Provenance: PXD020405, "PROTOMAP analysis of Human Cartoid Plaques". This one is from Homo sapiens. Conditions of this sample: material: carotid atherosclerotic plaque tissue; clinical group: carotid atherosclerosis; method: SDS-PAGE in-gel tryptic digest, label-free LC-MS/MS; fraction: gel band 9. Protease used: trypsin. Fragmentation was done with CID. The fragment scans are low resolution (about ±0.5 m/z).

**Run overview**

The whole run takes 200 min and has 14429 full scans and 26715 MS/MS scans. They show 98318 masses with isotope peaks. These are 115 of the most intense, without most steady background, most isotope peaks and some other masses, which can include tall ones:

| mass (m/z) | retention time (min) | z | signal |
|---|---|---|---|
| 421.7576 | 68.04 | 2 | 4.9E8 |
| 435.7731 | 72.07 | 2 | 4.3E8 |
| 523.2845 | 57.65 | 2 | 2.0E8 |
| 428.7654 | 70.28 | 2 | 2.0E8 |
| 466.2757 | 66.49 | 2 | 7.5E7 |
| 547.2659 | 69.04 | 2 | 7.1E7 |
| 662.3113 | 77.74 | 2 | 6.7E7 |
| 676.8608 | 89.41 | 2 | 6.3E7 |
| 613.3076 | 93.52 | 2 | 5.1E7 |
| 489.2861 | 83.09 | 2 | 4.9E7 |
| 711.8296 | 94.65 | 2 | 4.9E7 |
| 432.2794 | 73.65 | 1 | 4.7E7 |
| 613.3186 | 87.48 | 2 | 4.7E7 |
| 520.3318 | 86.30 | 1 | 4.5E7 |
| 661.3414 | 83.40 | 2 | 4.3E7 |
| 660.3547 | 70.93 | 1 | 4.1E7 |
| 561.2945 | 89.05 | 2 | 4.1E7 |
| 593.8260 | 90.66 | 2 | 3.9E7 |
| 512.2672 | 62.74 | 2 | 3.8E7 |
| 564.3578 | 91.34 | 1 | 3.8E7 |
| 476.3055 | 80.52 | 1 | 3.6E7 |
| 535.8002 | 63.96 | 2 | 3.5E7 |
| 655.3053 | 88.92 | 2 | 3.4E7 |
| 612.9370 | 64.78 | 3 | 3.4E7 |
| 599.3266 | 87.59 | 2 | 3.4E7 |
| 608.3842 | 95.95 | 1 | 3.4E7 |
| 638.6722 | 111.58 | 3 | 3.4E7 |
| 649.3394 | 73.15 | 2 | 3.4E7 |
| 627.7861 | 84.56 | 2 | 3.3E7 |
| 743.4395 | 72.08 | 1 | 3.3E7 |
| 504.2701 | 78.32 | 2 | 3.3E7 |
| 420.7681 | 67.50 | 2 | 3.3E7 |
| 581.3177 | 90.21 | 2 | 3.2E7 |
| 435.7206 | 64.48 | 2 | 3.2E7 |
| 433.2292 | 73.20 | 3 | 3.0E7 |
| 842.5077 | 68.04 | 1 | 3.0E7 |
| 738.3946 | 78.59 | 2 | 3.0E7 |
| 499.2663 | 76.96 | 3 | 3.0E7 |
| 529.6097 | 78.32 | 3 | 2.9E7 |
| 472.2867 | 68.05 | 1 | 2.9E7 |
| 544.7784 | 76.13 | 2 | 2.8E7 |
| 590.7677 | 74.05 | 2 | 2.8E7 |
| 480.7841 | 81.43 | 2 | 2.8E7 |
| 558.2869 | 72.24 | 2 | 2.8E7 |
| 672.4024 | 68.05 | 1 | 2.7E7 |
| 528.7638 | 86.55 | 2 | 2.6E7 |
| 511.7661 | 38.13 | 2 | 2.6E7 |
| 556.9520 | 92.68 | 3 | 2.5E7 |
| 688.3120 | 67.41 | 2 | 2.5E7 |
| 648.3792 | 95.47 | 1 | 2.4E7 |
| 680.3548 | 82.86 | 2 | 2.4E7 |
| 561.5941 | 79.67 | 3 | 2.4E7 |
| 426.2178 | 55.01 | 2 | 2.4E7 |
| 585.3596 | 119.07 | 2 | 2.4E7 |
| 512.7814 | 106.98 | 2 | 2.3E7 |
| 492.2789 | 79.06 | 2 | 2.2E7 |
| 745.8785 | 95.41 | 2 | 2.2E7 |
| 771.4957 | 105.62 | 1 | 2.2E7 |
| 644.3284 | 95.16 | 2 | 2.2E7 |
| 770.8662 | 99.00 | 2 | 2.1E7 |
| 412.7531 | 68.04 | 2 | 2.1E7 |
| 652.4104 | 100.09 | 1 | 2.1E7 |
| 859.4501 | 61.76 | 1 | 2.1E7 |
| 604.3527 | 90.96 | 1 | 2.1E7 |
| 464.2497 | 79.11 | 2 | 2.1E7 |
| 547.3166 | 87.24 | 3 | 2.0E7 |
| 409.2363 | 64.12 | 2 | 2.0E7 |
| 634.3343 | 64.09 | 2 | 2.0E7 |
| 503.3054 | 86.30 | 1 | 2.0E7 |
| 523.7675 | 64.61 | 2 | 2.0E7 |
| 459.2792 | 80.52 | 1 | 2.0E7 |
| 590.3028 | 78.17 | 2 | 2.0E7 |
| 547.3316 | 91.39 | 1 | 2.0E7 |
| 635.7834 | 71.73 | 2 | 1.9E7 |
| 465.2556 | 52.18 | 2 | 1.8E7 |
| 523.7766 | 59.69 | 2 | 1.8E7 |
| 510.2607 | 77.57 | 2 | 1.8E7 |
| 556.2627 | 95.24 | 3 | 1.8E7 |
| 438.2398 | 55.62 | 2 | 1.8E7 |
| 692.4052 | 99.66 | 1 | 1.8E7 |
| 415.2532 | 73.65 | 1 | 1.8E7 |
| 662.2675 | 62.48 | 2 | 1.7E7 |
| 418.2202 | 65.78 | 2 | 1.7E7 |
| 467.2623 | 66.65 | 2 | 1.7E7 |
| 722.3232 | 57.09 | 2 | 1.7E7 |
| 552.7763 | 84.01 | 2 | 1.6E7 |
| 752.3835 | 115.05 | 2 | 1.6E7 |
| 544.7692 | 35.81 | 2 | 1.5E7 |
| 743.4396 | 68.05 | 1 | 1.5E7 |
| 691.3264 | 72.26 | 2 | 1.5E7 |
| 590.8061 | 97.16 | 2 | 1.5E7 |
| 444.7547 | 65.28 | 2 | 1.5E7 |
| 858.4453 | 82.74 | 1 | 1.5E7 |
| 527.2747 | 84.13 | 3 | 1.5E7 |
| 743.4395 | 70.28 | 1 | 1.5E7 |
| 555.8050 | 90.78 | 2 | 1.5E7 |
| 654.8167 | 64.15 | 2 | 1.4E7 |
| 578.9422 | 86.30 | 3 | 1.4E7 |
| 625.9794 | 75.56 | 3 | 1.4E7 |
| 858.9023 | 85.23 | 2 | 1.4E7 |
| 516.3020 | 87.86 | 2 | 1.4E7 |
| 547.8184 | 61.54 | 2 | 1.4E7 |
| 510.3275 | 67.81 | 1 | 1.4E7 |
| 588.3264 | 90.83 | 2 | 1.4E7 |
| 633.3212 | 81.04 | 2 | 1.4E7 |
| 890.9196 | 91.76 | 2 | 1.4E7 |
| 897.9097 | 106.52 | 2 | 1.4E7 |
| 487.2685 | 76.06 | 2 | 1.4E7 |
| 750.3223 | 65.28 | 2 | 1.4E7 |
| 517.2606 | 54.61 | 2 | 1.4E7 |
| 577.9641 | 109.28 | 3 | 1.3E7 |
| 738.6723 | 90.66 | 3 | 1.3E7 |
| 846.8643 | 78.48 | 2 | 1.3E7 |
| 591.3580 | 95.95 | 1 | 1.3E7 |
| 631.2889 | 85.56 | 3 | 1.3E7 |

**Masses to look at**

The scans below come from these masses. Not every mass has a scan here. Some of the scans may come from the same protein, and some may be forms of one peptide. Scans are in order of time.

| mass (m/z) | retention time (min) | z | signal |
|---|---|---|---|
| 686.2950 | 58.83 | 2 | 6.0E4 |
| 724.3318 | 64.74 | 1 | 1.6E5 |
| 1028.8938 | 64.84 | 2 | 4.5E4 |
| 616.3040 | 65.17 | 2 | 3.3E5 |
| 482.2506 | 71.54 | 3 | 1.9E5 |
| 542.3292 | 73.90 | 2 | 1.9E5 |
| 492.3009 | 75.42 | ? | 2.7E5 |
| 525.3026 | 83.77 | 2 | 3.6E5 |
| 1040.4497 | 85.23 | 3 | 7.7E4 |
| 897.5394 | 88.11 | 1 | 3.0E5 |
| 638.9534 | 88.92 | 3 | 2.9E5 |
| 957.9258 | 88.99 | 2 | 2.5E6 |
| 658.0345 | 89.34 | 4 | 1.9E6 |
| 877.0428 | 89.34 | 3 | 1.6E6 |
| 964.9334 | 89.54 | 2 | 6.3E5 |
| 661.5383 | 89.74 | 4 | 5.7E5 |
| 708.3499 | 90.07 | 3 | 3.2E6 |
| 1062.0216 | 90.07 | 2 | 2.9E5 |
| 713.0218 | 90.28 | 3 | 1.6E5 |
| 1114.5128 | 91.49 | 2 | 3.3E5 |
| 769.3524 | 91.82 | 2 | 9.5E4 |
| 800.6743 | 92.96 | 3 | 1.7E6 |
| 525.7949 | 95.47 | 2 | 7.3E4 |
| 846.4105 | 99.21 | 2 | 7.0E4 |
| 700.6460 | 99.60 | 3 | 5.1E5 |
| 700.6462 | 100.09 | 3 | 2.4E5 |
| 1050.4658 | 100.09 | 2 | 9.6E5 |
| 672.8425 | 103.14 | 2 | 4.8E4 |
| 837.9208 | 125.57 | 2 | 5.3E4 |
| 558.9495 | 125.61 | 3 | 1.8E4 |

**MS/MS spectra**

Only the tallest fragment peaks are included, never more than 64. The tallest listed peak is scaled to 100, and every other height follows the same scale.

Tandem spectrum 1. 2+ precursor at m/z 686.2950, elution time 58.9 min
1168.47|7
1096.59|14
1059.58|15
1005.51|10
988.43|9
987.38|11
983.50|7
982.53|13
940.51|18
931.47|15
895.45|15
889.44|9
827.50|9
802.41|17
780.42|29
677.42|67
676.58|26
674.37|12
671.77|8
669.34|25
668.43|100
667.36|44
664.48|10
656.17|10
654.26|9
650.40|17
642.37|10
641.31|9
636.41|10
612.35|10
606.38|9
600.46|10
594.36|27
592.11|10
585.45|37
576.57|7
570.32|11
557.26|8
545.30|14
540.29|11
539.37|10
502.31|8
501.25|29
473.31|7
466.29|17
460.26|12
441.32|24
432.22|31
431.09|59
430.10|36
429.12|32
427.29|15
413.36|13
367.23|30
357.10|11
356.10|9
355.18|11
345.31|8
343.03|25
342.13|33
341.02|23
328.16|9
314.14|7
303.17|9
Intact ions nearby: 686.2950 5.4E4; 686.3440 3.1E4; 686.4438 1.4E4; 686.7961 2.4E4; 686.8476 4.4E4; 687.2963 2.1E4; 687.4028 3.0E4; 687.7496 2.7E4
Proposed peptide: C(cam)DNSDGSGLVYGK
Confidence: 99%
Source protein: Integrin beta-like protein 1 (ITGBL1, O95965)
Ion assignments:
367.23  y_3
466.29  y_4
636.41  y_6
780.42  y_8
895.45  y_9
982.53  y_10
1096.59  y_11
606.38  y_12++
592.11  b_5
1005.51  b_10
1168.47  b_11
460.26  b_4-NH3
987.38  b_10-H2O
677.42  parent-H2O++
983.50  y_10 13C

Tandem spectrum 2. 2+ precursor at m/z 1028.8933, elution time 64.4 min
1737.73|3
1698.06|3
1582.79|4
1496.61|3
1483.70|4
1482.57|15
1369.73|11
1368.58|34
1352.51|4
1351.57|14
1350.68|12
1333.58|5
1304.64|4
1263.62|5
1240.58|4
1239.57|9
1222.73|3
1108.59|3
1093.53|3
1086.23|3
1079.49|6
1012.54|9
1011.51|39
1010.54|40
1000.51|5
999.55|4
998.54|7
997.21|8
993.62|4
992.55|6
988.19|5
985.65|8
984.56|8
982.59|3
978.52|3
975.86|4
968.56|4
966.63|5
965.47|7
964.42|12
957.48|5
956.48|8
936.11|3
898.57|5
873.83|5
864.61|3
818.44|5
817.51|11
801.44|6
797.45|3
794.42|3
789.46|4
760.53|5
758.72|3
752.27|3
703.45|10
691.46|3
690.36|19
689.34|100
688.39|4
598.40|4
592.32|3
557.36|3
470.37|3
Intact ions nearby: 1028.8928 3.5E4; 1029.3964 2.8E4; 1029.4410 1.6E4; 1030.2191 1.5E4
Proposed peptide: SC(pam)VDVNEC(cam)DM(ox)GAPC(cam)EQR
Confidence: 85%
Source protein: EGF-containing fibulin-like extracellular matrix protein 2 (EFEMP2, O95967)
Ion assignments:
592.32  y_4
760.53  y_6
817.51  y_7
964.42  y_8
1079.49  y_9
1239.57  y_10
1368.58  y_11
1482.57  y_12
898.57  y_15++
818.44  b_7
978.52  b_8
1093.53  b_9
557.36  b_5-H2O
801.44  b_7-NH3
1737.73  b_15-NH3
689.34  y_5 or b_6
1350.68  b_12-H2O or y_11-H2O
1351.57  b_12-NH3 or y_11-NH3
965.47  y_8 13C
1369.73  y_11 13C
1483.70  y_12 13C

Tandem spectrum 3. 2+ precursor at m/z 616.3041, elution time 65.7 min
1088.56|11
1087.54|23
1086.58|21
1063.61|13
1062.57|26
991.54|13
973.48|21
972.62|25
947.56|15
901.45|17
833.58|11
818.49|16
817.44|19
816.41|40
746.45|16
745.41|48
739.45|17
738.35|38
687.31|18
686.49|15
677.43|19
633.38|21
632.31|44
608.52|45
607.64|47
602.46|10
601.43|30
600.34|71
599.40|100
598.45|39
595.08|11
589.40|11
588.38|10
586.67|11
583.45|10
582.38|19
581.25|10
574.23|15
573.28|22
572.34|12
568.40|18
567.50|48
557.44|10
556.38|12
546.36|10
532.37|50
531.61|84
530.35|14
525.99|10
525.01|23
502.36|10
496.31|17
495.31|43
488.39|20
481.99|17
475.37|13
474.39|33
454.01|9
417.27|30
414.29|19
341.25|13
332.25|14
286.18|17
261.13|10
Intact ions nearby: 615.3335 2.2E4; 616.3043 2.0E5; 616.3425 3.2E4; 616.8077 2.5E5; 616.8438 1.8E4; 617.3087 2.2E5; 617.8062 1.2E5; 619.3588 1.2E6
Proposed peptide: unassigned

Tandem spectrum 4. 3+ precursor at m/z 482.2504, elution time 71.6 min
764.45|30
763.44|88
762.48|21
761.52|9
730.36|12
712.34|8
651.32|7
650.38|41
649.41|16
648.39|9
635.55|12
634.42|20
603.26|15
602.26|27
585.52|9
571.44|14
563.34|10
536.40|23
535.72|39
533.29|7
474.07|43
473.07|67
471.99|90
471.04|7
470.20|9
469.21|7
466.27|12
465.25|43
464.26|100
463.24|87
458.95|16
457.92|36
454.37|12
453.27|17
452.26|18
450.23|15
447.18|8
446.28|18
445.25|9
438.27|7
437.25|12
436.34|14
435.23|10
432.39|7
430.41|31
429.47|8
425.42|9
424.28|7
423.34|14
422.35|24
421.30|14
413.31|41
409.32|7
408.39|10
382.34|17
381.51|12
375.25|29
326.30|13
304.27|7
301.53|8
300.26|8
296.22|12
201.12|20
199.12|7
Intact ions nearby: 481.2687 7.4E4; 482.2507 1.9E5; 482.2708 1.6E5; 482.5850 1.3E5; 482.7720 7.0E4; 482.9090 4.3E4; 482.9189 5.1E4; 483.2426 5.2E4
Proposed peptide: RELDESLQVAER
Confidence: 80%
Alternatives: EAEKQEEKQIGR [15%]
Different peptides fit this precursor.
Source protein: Clusterin (CLU, P10909), if the peptide is right
Ion assignments (first sequence):
304.27  y_2
375.25  y_3
602.26  y_5
730.36  b_6
422.35  b_7++
535.72  b_9++
712.34  b_6-H2O
413.31  b_7-H2O++
571.44  b_10++ or y_10-H2O++

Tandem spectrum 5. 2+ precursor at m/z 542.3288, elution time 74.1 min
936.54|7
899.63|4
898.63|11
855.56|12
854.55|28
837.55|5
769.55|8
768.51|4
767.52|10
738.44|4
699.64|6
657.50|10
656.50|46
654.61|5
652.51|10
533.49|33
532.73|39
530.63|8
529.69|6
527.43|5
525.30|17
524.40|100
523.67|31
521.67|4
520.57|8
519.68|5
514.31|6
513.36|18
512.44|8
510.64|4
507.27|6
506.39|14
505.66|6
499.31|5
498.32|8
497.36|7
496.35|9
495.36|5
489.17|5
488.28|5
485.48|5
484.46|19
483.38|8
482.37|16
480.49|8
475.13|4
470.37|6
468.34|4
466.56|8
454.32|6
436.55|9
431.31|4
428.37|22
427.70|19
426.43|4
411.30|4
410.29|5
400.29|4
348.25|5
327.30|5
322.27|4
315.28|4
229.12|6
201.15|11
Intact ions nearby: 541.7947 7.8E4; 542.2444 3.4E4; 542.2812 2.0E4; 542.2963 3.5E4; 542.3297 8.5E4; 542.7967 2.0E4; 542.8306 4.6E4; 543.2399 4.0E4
Proposed peptide: GKEIPLASLR
Confidence: 98%
Source protein: Collagen alpha-1(VIII) chain (COL8A1, P27658)
Ion assignments:
656.50  y_6
769.55  y_7
898.63  y_8
315.28  b_3
428.37  b_4
410.29  b_4-H2O
400.29  a_4
657.50  y_6 13C
899.63  y_8 13C

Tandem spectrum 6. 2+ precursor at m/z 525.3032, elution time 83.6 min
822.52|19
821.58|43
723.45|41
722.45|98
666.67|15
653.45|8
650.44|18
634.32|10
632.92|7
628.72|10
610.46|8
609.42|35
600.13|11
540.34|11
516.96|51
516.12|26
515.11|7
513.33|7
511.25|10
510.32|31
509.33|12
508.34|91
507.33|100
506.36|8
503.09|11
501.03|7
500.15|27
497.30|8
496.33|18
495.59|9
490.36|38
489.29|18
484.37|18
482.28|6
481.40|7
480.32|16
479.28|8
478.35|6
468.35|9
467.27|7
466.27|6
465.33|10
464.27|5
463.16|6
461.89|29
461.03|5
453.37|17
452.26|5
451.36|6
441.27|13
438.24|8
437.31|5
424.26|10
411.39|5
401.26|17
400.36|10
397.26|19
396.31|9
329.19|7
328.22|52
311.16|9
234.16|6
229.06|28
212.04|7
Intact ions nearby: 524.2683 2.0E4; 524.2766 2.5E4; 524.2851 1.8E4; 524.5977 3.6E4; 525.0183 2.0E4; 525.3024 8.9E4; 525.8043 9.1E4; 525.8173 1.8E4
Proposed peptide: NNVLVLYSK
Confidence: 99%
Source protein: Protein disulfide-isomerase A5 (PDIA5, Q14554)
Ion assignments:
234.16  y_2
397.26  y_3
510.32  y_4
609.42  y_5
722.45  y_6
821.58  y_7
411.39  y_7++
468.35  y_8++
229.06  b_2
328.22  b_3
441.27  b_4
540.34  b_5
653.45  b_6
212.04  b_2-NH3
311.16  b_3-NH3
424.26  b_4-NH3
511.25  y_4 13C
610.46  y_5 13C
723.45  y_6 13C
822.52  y_7 13C

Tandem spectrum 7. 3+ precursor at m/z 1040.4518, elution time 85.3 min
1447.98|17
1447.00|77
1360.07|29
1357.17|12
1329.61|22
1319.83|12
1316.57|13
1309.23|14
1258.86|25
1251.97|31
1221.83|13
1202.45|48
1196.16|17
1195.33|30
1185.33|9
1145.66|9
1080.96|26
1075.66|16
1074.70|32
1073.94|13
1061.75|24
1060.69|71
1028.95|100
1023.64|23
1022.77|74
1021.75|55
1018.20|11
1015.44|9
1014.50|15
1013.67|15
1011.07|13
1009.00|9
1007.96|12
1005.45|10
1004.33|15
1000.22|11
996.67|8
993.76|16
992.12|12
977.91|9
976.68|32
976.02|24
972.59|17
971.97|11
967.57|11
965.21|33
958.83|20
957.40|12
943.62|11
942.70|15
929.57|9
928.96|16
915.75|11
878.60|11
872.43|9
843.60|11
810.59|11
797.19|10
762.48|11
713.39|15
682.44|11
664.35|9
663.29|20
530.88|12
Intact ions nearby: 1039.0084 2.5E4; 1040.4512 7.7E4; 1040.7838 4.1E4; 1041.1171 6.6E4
Proposed peptide: QVC(cam)TD(me)INEC(cam)ETGQHNC(cam)VPNSVC(cam)INTR
Confidence: 45%
Alternatives: QVC(cam)TDINE(me)C(cam)ETGQHNC(cam)VPNSVC(cam)INTR [25%]; QVC(cam)TDINEC(cam)E(me)TGQHNC(cam)VPNSVC(cam)INTR [15%]
Same sequence; the site is what is uncertain.
Source protein: Cartilage oligomeric matrix protein (COMP, P49747)
Ion assignments (first sequence):
663.29  y_5
762.48  y_6
1060.69  y_9
530.88  y_9++
878.60  y_15++
928.96  y_16++
993.76  y_17++
1073.94  y_18++
1195.33  y_20++
797.19  y_20+++
1251.97  y_21++
1316.57  y_22++
1447.00  y_24++
965.21  y_24+++
1309.23  b_22++
713.39  b_6-H2O
957.40  b_8-NH3
664.35  y_5 13C
1061.75  y_9 13C

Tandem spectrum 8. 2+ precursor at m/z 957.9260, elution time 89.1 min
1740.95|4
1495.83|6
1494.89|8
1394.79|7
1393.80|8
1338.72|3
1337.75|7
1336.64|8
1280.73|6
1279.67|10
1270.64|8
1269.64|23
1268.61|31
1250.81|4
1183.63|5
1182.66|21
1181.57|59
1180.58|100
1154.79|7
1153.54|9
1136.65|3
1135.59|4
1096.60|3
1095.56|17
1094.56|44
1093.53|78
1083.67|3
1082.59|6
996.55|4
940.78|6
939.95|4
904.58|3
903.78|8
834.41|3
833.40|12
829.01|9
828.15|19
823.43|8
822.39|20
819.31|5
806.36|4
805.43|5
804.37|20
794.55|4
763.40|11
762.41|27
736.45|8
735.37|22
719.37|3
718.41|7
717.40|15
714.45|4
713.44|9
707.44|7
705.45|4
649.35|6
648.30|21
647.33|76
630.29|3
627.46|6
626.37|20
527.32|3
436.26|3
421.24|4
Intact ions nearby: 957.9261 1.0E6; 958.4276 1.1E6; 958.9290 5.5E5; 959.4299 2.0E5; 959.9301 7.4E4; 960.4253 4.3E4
Proposed peptide: FLC(cam)TGGVSPYADPNTC(cam)R
Confidence: 99%
Source protein: Complement factor B (CFB, P00751)
Ion assignments:
436.26  y_3
647.33  y_5
762.41  y_6
833.40  y_7
996.55  y_8
1093.53  y_9
1180.58  y_10
1279.67  y_11
1336.64  y_12
1393.80  y_13
1494.89  y_14
828.15  y_15++
421.24  b_3
735.37  b_7
822.39  b_8
1082.59  b_10
1153.54  b_11
1268.61  b_12
630.29  y_5-NH3
717.40  b_7-H2O
804.37  b_8-H2O
1135.59  b_11-H2O
707.44  a_7
648.30  y_5 13C
736.45  b_7 13C
763.40  y_6 13C
823.43  b_8 13C
834.41  y_7 13C
1083.67  b_10 13C
1094.56  y_9 13C
1136.65  b_11-H2O 13C
1181.57  y_10 13C
1269.64  b_12 13C
1280.73  y_11 13C
1394.79  y_13 13C
1495.83  y_14 13C

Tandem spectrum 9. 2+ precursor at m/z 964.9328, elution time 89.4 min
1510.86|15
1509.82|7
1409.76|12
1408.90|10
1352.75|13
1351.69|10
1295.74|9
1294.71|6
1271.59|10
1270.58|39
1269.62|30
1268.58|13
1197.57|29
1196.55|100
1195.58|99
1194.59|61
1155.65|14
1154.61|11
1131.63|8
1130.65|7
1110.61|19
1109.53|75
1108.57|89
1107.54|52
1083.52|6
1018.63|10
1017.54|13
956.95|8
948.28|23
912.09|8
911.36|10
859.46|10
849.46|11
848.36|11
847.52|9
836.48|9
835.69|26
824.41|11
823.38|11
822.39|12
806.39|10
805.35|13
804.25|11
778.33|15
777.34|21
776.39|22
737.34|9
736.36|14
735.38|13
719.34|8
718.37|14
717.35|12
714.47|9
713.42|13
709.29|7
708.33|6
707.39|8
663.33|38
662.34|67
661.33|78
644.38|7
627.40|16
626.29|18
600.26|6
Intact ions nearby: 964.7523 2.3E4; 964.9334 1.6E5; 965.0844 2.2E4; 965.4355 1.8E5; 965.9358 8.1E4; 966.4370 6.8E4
Proposed peptide: FLC(cam)TGGVSPYADPNTC(cam)R(me)
Confidence: 35%
Source protein: Complement factor B (CFB, P00751), if the peptide is right
Ion assignments:
661.33  y_5
776.39  y_6
847.52  y_7
1107.54  y_9
1194.59  y_10
735.38  b_7
822.39  b_8
1268.58  b_12
644.38  y_5-NH3
717.35  b_7-H2O
707.39  a_7

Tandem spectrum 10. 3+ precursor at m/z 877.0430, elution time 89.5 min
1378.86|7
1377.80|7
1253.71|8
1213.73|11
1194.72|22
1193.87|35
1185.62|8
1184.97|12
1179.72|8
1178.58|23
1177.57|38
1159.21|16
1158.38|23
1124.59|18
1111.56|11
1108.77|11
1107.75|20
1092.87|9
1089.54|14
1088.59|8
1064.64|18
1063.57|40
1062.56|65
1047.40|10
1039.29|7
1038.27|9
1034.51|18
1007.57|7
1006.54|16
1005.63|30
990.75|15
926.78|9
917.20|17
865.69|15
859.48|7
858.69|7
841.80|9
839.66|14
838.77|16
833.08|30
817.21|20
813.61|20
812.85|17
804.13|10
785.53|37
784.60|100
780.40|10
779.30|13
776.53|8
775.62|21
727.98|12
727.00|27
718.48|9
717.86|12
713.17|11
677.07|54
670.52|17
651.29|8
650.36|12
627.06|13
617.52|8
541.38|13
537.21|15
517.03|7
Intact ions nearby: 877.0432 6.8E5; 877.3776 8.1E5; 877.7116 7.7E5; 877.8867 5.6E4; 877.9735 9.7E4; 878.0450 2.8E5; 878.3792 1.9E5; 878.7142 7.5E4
Proposed peptide: DKATFGC(cam)HDGYSLDGPEEIEC(cam)TK
Confidence: 99%
Source protein: Beta-2-glycoprotein 1 (APOH, P02749)
Ion assignments:
537.21  y_4
650.36  y_5
779.30  y_6
1062.56  y_9
1177.57  y_10
1377.80  y_12
1107.75  y_19++
1158.38  y_20++
1193.87  y_21++
517.03  b_9++
1089.54  b_10
627.06  b_11++
670.52  b_12++
727.00  b_13++
784.60  b_14++
812.85  b_15++
990.75  b_18++
1047.40  b_19++
1111.56  b_20++
775.62  b_14-H2O++
804.13  b_15-H2O++
1005.63  y_8 or y_17++
1063.57  y_9 13C
1178.58  y_10 13C
1378.86  y_12 13C

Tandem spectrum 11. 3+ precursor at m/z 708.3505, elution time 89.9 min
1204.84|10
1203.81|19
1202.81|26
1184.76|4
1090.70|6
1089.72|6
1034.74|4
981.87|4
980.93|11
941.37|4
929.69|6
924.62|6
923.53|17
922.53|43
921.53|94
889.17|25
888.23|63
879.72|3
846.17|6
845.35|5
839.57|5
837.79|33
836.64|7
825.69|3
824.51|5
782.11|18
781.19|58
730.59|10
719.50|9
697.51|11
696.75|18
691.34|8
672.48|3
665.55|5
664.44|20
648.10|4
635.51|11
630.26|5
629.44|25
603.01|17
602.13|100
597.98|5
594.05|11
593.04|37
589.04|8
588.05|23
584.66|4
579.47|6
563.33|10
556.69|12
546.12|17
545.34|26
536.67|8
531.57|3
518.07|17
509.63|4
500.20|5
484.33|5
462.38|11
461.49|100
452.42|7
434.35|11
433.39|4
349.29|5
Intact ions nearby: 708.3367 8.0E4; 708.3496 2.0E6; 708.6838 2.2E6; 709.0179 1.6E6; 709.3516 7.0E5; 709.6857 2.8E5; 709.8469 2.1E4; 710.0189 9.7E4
Proposed peptide: YGQTIRPIC(cam)LPC(cam)TEGTTR
Confidence: 99%
Source protein: Complement factor B (CFB, P00751)
Ion assignments:
434.35  y_4
664.44  y_6
824.51  y_7
921.53  y_8
461.49  y_8++
1034.74  y_9
518.07  y_9++
597.98  y_10++
837.79  y_14++
888.23  y_15++
980.93  y_17++
349.29  b_3
719.50  b_6
929.69  b_8
1089.72  b_9
1202.81  b_10
602.13  b_10++
730.59  b_12++
1184.76  b_10-H2O
563.33  y_5 or b_5
781.19  y_13++ or b_13++
665.55  y_6 13C
825.69  y_7 13C
922.53  y_8 13C
1203.81  b_10 13C

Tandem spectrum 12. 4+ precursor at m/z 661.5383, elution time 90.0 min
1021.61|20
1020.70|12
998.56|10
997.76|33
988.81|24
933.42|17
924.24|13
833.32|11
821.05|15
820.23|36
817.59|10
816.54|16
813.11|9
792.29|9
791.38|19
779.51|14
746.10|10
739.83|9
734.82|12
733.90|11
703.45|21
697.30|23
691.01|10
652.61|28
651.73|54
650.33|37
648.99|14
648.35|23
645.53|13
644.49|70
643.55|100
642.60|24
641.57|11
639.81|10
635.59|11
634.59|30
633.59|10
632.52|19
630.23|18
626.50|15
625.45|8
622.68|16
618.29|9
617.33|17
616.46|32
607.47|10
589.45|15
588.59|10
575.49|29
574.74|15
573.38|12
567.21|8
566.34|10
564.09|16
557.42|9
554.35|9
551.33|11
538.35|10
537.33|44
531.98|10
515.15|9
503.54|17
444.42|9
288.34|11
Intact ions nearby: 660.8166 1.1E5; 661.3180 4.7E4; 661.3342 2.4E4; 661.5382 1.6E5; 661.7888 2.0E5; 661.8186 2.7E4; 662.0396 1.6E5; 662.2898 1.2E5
Proposed peptide: no confident match

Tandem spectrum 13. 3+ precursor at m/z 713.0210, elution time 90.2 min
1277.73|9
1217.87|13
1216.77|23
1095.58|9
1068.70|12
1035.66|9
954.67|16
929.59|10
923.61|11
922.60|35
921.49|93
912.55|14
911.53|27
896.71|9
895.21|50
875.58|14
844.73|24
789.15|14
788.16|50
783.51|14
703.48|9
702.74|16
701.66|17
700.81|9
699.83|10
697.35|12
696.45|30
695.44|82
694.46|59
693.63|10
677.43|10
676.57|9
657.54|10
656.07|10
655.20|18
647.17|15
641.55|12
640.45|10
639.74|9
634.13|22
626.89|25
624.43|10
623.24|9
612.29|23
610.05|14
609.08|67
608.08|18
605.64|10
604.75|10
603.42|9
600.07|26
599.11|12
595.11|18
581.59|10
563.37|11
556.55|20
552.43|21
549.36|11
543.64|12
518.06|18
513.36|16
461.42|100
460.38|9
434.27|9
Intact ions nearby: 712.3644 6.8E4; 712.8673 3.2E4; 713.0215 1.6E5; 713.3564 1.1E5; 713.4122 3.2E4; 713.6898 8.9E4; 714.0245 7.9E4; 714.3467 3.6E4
Compared with scan 11, the neutral mass is about 14.01 Da heavier. The peaks in common include that scan's y_4, y_8, y_8++ and y_9++. Shifted by that mass, divided by the ion's charge: that scan's b_10 to 1216.77, b_10++ to 609.08, y_14++ to 844.73, y_15++ to 895.21.
Proposed peptide: YGQTIR(me)PIC(cam)LPC(cam)TEGTTR
Confidence: 85%
Source protein: Complement factor B (CFB, P00751)
Ion assignments:
434.27  y_4
921.49  y_8
461.42  y_8++
518.06  y_9++
844.73  y_14++
895.21  y_15++
552.43  b_9++
1216.77  b_10
609.08  b_10++
657.54  b_11++
563.37  y_5 or b_5
788.16  y_13++ or b_13++
922.60  y_8 13C
1217.87  b_10 13C

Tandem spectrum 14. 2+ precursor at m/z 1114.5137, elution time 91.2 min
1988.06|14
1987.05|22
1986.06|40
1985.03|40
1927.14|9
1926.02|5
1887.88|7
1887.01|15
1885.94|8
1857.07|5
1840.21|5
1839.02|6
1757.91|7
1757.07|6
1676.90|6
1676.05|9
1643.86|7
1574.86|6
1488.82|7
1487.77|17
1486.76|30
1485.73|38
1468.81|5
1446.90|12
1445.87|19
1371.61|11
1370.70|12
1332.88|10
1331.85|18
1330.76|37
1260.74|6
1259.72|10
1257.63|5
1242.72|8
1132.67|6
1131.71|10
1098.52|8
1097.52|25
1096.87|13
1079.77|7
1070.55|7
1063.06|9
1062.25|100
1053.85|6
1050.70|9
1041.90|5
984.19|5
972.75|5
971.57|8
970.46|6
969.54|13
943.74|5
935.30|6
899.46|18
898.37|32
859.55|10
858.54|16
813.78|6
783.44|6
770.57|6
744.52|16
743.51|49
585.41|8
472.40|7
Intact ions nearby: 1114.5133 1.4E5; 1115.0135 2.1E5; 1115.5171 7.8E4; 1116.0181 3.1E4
Proposed peptide: K(me)C(cam)SYTEDAQC(cam)IDGTIEVPK
Confidence: 65%
Alternatives: KC(cam)SYTE(me)DAQC(cam)IDGTIEVPK [20%]
Same sequence; the site is what is uncertain.
Source protein: Beta-2-glycoprotein 1 (APOH, P02749)
Ion assignments (first sequence):
472.40  y_4
585.41  y_5
743.51  y_7
858.54  y_8
971.57  y_9
1131.71  y_10
1259.72  y_11
1330.76  y_12
1445.87  y_13
1574.86  y_14
1676.05  y_15
1839.02  y_16
1926.02  y_17
783.44  b_6
898.37  b_7
969.54  b_8
1097.52  b_9
1257.63  b_10
1370.70  b_11
1485.73  b_12
1643.86  b_14
1885.94  b_16
1985.03  b_17
1242.72  y_11-NH3
1468.81  b_12-NH3
744.52  y_7 13C
859.55  y_8 13C
899.46  b_7 13C
970.46  b_8 13C
972.75  y_9 13C
1098.52  b_9 13C
1132.67  y_10 13C
1260.74  y_11 13C
1331.85  y_12 13C
1371.61  b_11 13C
1446.90  y_13 13C
1486.76  b_12 13C
1676.90  y_15 13C
1840.21  y_16 13C
1986.06  b_17 13C

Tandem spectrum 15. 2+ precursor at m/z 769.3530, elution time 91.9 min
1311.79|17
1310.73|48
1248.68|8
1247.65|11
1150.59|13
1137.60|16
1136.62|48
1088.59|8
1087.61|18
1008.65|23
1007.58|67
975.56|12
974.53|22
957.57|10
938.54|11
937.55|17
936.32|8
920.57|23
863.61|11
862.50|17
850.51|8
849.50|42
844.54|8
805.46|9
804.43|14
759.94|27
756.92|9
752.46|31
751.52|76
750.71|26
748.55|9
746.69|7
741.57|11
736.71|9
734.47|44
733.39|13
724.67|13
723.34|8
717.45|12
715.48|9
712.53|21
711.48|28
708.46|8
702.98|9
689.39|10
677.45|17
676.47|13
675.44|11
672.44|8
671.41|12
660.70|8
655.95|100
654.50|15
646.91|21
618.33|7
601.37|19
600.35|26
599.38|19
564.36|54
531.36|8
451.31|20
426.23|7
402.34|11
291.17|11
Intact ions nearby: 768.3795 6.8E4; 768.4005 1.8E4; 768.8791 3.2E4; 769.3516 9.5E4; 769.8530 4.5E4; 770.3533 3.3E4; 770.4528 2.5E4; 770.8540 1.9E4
Proposed peptide: NLC(pam)ESADGILC(cam)SGK
Confidence: 90%
Source protein: Integrin beta-like protein 1 (ITGBL1, O95965)
Ion assignments:
291.17  y_3
451.31  y_4
564.36  y_5
677.45  y_6
734.47  y_7
849.50  y_8
920.57  y_9
1007.58  y_10
1136.62  y_11
1310.73  y_12
655.95  y_12++
402.34  b_3
531.36  b_4
618.33  b_5
689.39  b_6
804.43  b_7
974.53  b_9
1087.61  b_10
1247.65  b_11
717.45  y_7-NH3
600.35  b_5-H2O
671.41  b_6-H2O
844.54  b_8-NH3
957.57  b_9-NH3
805.46  b_7 13C
850.51  y_8 13C
975.56  b_9 13C
1008.65  y_10 13C
1088.59  b_10 13C
1137.60  y_11 13C
1248.68  b_11 13C
1311.79  y_12 13C

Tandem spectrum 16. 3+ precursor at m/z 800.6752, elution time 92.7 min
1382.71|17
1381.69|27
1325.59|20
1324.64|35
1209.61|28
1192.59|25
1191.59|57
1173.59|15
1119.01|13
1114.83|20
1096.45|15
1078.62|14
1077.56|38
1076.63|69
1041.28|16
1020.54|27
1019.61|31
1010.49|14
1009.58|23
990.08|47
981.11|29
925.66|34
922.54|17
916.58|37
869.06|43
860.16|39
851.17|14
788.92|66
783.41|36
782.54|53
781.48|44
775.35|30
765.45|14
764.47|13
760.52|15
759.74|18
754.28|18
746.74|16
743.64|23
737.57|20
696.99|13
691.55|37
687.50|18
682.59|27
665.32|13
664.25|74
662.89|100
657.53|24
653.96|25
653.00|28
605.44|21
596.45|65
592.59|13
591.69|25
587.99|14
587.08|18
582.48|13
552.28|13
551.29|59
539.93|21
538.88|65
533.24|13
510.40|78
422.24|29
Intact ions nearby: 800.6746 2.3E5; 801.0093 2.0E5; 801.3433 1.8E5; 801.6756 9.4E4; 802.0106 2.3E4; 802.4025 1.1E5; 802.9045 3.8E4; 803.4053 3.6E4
Proposed peptide: ATFGC(cam)HDGYSLDGPEEIEC(pam)TK
Confidence: 75%
Source protein: Beta-2-glycoprotein 1 (APOH, P02749), if the peptide is right
Ion assignments:
422.24  y_3
551.29  y_4
664.25  y_5
922.54  y_7
1019.61  y_8
510.40  y_8++
1076.63  y_9
538.88  y_9++
1191.59  y_10
596.45  y_10++
653.00  y_11++
1041.28  y_18++
1114.83  y_19++
743.64  y_19+++
1009.58  b_9
1096.45  b_10
1209.61  b_11
605.44  b_11++
1324.64  b_12
662.89  b_12++
1381.69  b_13
691.55  b_13++
869.06  b_16++
925.66  b_17++
990.08  b_18++
533.24  y_4-H2O
687.50  y_12-H2O++
682.59  b_13-H2O++
916.58  b_17-H2O++
981.11  b_18-H2O++
552.28  y_4 13C
665.32  y_5 13C
1010.49  b_9 13C
1077.56  y_9 13C
1192.59  y_10 13C
1325.59  b_12 13C
1382.71  b_13 13C

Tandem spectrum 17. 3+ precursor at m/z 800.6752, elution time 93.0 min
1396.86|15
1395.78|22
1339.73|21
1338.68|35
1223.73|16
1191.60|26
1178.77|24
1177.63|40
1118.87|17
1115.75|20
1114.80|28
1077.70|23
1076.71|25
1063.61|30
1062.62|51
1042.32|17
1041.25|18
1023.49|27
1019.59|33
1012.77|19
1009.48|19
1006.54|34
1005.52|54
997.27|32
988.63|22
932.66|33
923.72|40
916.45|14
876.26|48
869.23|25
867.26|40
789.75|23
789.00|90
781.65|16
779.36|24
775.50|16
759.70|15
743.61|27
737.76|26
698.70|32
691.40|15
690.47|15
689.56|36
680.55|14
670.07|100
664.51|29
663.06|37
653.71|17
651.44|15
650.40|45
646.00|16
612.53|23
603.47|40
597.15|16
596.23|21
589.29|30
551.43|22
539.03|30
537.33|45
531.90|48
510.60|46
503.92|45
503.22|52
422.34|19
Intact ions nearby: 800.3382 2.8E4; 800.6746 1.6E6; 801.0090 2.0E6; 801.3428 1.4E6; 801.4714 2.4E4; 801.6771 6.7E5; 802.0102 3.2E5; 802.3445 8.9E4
Proposed peptide: unknown

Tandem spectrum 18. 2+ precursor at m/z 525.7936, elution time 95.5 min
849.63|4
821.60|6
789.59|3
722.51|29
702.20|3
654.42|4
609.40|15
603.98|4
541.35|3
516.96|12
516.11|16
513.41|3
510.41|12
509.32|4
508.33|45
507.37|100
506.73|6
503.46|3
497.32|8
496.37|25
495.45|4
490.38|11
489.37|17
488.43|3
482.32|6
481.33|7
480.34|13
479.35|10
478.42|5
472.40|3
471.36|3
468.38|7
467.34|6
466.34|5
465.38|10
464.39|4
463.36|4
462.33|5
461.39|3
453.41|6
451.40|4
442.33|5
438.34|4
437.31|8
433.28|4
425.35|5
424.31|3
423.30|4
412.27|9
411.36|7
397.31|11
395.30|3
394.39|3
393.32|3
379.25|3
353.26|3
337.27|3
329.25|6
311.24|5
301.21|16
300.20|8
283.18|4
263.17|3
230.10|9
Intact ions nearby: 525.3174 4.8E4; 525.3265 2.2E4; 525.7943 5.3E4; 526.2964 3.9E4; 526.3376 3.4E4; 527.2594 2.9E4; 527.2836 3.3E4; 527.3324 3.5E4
Against scan 6, the neutral mass is about 0.98 Da heavier. The peaks in common include scan 6's y_3, y_4, y_5, y_6 and y_7.
Proposed peptide: N(deam)NVLVLYSK
Confidence: 75%
Alternatives: NN(deam)VLVLYSK [25%]
Same sequence; the site is what is uncertain.
Source protein: Protein disulfide-isomerase A5 (PDIA5, Q14554)
Ion assignments (first sequence):
397.31  y_3
510.41  y_4
609.40  y_5
722.51  y_6
821.60  y_7
230.10  b_2
329.25  b_3
442.33  b_4
541.35  b_5
654.42  b_6
379.25  y_3-H2O
311.24  b_3-H2O
425.35  b_4-NH3
301.21  a_3
513.41  a_5

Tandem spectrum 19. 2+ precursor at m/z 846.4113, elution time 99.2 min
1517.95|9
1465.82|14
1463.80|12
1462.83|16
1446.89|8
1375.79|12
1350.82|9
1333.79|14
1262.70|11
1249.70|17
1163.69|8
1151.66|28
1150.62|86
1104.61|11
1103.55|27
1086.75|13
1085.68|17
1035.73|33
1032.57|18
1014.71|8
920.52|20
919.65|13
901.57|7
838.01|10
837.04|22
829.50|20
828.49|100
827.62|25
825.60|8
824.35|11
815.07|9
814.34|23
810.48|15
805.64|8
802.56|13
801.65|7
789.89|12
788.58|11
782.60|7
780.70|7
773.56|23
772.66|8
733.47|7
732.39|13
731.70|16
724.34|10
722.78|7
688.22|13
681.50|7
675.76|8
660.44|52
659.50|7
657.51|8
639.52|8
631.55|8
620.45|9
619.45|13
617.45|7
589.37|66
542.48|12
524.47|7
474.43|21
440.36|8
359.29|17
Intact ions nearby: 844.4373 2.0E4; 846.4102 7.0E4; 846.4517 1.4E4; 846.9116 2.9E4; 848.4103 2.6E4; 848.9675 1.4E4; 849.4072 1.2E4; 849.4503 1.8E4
Proposed peptide: LLDTVDDM(ox)LAN(deam)DIAR
Confidence: 98%
Source protein: EH domain-containing protein 1 (EHD1, Q9H4M9)
Ion assignments:
359.29  y_3
474.43  y_4
589.37  y_5
660.44  y_6
773.56  y_7
920.52  y_8
1035.73  y_9
1150.62  y_10
1249.70  y_11
1350.82  y_12
1465.82  y_13
789.89  y_14++
542.48  b_5
657.51  b_6
919.65  b_8
1032.57  b_9
1103.55  b_10
1333.79  b_12
1446.89  b_13
1517.95  b_14
524.47  b_5-H2O
639.52  b_6-H2O
901.57  b_8-H2O
1085.68  b_10-H2O
1086.75  b_10-H2O 13C
1104.61  b_10 13C
1151.66  y_10 13C

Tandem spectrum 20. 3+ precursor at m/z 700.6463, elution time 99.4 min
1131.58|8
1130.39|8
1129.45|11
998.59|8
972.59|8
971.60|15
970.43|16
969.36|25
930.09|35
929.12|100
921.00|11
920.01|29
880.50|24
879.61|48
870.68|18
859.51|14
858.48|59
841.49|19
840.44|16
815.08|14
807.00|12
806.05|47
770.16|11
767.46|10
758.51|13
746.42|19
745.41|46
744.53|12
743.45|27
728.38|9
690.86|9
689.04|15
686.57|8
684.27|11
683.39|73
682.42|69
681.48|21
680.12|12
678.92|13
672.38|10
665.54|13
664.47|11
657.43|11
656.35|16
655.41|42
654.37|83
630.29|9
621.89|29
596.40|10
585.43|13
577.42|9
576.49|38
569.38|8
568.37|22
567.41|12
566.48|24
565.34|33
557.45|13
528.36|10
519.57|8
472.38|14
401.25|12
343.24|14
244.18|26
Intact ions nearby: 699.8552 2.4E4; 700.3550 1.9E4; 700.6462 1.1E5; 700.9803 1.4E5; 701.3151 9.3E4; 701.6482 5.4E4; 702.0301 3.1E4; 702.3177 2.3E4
Proposed peptide: C(pam)SYTEDAQC(cam)IDGTIEVPK
Confidence: 70%
Source protein: Beta-2-glycoprotein 1 (APOH, P02749), if the peptide is right
Ion assignments:
244.18  y_2
343.24  y_3
472.38  y_4
585.43  y_5
686.57  y_6
743.45  y_7
858.48  y_8
630.29  y_11++
969.36  b_8
1129.45  b_9
565.34  b_9++
758.51  b_13++
815.08  b_14++
879.61  b_15++
929.12  b_16++
568.37  y_5-NH3
840.44  y_8-H2O
841.49  y_8-NH3
806.05  b_14-H2O++
920.01  y_16++ or b_16-H2O++
569.38  y_5-NH3 13C
744.53  y_7 13C
859.51  y_8 13C
970.43  b_8 13C
1130.39  b_9 13C

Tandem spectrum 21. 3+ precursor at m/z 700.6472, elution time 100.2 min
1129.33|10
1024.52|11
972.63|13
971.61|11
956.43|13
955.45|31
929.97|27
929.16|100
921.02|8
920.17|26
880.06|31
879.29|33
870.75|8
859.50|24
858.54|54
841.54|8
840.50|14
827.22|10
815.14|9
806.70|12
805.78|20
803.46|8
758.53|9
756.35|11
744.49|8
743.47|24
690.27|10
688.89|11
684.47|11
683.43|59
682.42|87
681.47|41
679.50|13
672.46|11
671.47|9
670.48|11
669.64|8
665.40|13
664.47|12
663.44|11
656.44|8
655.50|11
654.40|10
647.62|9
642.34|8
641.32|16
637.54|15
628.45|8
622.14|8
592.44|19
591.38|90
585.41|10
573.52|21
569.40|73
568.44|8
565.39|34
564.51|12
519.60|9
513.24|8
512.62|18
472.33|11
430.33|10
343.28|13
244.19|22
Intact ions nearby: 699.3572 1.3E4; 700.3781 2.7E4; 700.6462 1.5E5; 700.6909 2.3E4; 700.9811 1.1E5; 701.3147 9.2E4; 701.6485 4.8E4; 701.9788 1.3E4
Proposed peptide: C(cam)SYTEDAQC(pam)IDGTIEVPK
Confidence: 90%
Source protein: Beta-2-glycoprotein 1 (APOH, P02749)
Ion assignments:
244.19  y_2
343.28  y_3
472.33  y_4
585.41  y_5
743.47  y_7
858.54  y_8
971.61  y_9
573.52  y_10++
637.54  y_11++
641.32  b_5
756.35  b_6
955.45  b_8
565.39  b_9++
622.14  b_10++
679.50  b_11++
758.53  b_13++
815.14  b_14++
879.29  b_15++
929.16  b_16++
568.44  y_5-NH3
840.50  y_8-H2O
628.45  y_11-H2O++
670.48  b_11-H2O++
920.17  b_16-H2O++
642.34  b_5 13C
744.49  y_7 13C
859.50  y_8 13C
956.43  b_8 13C

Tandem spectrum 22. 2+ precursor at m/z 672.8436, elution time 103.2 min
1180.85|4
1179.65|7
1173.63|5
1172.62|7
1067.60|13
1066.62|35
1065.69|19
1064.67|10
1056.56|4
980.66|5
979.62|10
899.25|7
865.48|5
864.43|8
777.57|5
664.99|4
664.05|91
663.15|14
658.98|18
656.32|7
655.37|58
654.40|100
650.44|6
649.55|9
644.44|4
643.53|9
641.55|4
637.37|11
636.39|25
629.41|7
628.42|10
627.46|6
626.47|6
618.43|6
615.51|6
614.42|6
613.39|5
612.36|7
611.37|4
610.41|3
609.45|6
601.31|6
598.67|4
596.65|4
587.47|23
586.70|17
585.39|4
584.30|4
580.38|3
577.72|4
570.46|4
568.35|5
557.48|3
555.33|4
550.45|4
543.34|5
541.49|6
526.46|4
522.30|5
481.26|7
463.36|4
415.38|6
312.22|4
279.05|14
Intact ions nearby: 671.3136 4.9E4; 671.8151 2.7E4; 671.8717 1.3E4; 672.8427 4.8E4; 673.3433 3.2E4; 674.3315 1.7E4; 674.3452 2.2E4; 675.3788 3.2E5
Proposed peptide: (fo)-HISDSVFLEAAK
Confidence: 85%
Source protein: NAD-dependent malic enzyme, mitochondrial (ME2, P23368)
Ion assignments:
777.57  y_7
864.43  y_8
979.62  y_9
1066.62  y_10
1179.65  y_11
279.05  b_2
481.26  b_4
568.35  b_5
1056.56  b_9
463.36  b_4-H2O
664.05  parent-H2O++
865.48  y_8 13C
980.66  y_9 13C
1067.60  y_10 13C
1180.85  y_11 13C

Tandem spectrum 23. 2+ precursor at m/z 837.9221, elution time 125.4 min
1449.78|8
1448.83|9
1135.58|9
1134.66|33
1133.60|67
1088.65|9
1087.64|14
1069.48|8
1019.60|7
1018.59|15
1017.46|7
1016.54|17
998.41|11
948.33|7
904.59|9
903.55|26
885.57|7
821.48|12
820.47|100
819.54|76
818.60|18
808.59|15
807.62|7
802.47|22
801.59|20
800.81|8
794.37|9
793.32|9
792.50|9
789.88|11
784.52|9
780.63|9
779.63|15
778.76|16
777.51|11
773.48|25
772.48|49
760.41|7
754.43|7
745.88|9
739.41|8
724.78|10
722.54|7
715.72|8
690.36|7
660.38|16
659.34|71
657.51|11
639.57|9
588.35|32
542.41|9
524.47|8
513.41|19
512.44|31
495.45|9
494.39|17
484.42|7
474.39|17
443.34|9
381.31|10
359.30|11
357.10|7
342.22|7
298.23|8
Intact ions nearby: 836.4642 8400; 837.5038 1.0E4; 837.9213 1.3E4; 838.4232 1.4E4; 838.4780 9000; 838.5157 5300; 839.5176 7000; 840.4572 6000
Relative to scan 19, this peptide measures about 16.98 Da lighter. Recurring here: scan 19's b_5, b_6, y_3 and y_4. Shifted by that mass: scan 19's y_8 to 903.55, y_9 to 1018.59, y_10 to 1133.60, y_13 to 1448.83.
Proposed peptide: LLDTVDDMLANDIAR
Confidence: 99%
Source protein: EH domain-containing protein 1 (EHD1, Q9H4M9)
Ion assignments:
359.30  y_3
474.39  y_4
588.35  y_5
659.34  y_6
772.48  y_7
903.55  y_8
1018.59  y_9
1133.60  y_10
1448.83  y_13
443.34  b_4
542.41  b_5
657.51  b_6
1016.54  b_9
1087.64  b_10
524.47  b_5-H2O
1069.48  b_10-H2O
660.38  y_6 13C
773.48  y_7 13C
904.59  y_8 13C
1017.46  b_9 13C
1019.60  y_9 13C
1088.65  b_10 13C
1134.66  y_10 13C
1449.78  y_13 13C

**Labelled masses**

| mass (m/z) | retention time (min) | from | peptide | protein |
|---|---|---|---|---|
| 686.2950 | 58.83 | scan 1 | C(cam)DNSDGSGLVYGK | ITGBL1 |
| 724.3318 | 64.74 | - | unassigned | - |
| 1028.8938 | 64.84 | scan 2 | SC(pam)VDVNEC(cam)DM(ox)GAPC(cam)EQR | EFEMP2 |
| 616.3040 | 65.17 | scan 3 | unassigned | - |
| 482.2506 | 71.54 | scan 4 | RELDESLQVAER (uncertain) | CLU, if the peptide is right |
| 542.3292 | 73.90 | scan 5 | GKEIPLASLR | COL8A1 |
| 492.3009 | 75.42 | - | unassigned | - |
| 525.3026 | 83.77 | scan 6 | NNVLVLYSK | PDIA5 |
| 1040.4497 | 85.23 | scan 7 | QVC(cam)TD(me)INEC(cam)ETGQHNC(cam)VPNSVC(cam)INTR (site uncertain) | COMP |
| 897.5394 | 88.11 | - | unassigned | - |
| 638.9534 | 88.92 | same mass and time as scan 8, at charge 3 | FLC(cam)TGGVSPYADPNTC(cam)R | CFB |
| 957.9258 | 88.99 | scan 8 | FLC(cam)TGGVSPYADPNTC(cam)R | CFB |
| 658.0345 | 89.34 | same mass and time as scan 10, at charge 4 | DKATFGC(cam)HDGYSLDGPEEIEC(cam)TK | APOH |
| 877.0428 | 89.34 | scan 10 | DKATFGC(cam)HDGYSLDGPEEIEC(cam)TK | APOH |
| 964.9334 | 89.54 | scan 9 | FLC(cam)TGGVSPYADPNTC(cam)R(me) (only a guess) | CFB, if the peptide is right |
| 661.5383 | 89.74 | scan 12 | unassigned | - |
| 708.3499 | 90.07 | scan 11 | YGQTIRPIC(cam)LPC(cam)TEGTTR | CFB |
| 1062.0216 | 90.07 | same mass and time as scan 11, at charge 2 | YGQTIRPIC(cam)LPC(cam)TEGTTR | CFB |
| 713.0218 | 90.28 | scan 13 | YGQTIR(me)PIC(cam)LPC(cam)TEGTTR | CFB |
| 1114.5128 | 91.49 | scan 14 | K(me)C(cam)SYTEDAQC(cam)IDGTIEVPK (site uncertain) | APOH |
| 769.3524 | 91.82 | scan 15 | NLC(pam)ESADGILC(cam)SGK | ITGBL1 |
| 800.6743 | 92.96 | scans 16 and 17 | ATFGC(cam)HDGYSLDGPEEIEC(pam)TK (uncertain) | APOH, if the peptide is right |
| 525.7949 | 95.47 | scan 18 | N(deam)NVLVLYSK (site uncertain) | PDIA5 |
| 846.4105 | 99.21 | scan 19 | LLDTVDDM(ox)LAN(deam)DIAR | EHD1 |
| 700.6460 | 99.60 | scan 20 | C(pam)SYTEDAQC(cam)IDGTIEVPK (uncertain) | APOH, if the peptide is right |
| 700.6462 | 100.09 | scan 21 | C(cam)SYTEDAQC(pam)IDGTIEVPK | APOH |
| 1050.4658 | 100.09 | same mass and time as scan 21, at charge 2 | C(cam)SYTEDAQC(pam)IDGTIEVPK | APOH |
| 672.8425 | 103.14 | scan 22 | (fo)-HISDSVFLEAAK | ME2 |
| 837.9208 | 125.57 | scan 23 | LLDTVDDMLANDIAR | EHD1 |
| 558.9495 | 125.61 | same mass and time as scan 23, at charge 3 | LLDTVDDMLANDIAR | EHD1 |

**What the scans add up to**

- Scans 1 and 15: 2 peptides of Integrin beta-like protein 1 (ITGBL1, O95965). These scans cover residues 164-176 and 413-426 of its 494 residues.
- Scans 8, 11 and 13: 2 peptides of Complement factor B (CFB, P00751). These scans cover residues 588-605 and 680-696 of its 764 residues. Scan 9 may belong here too.
- Scans 10, 14 and 21: 3 peptides of Beta-2-glycoprotein 1 (APOH, P02749). These scans cover residues 228-250 and 306-324 of its 345 residues. Scans 16 and 20 may belong here too.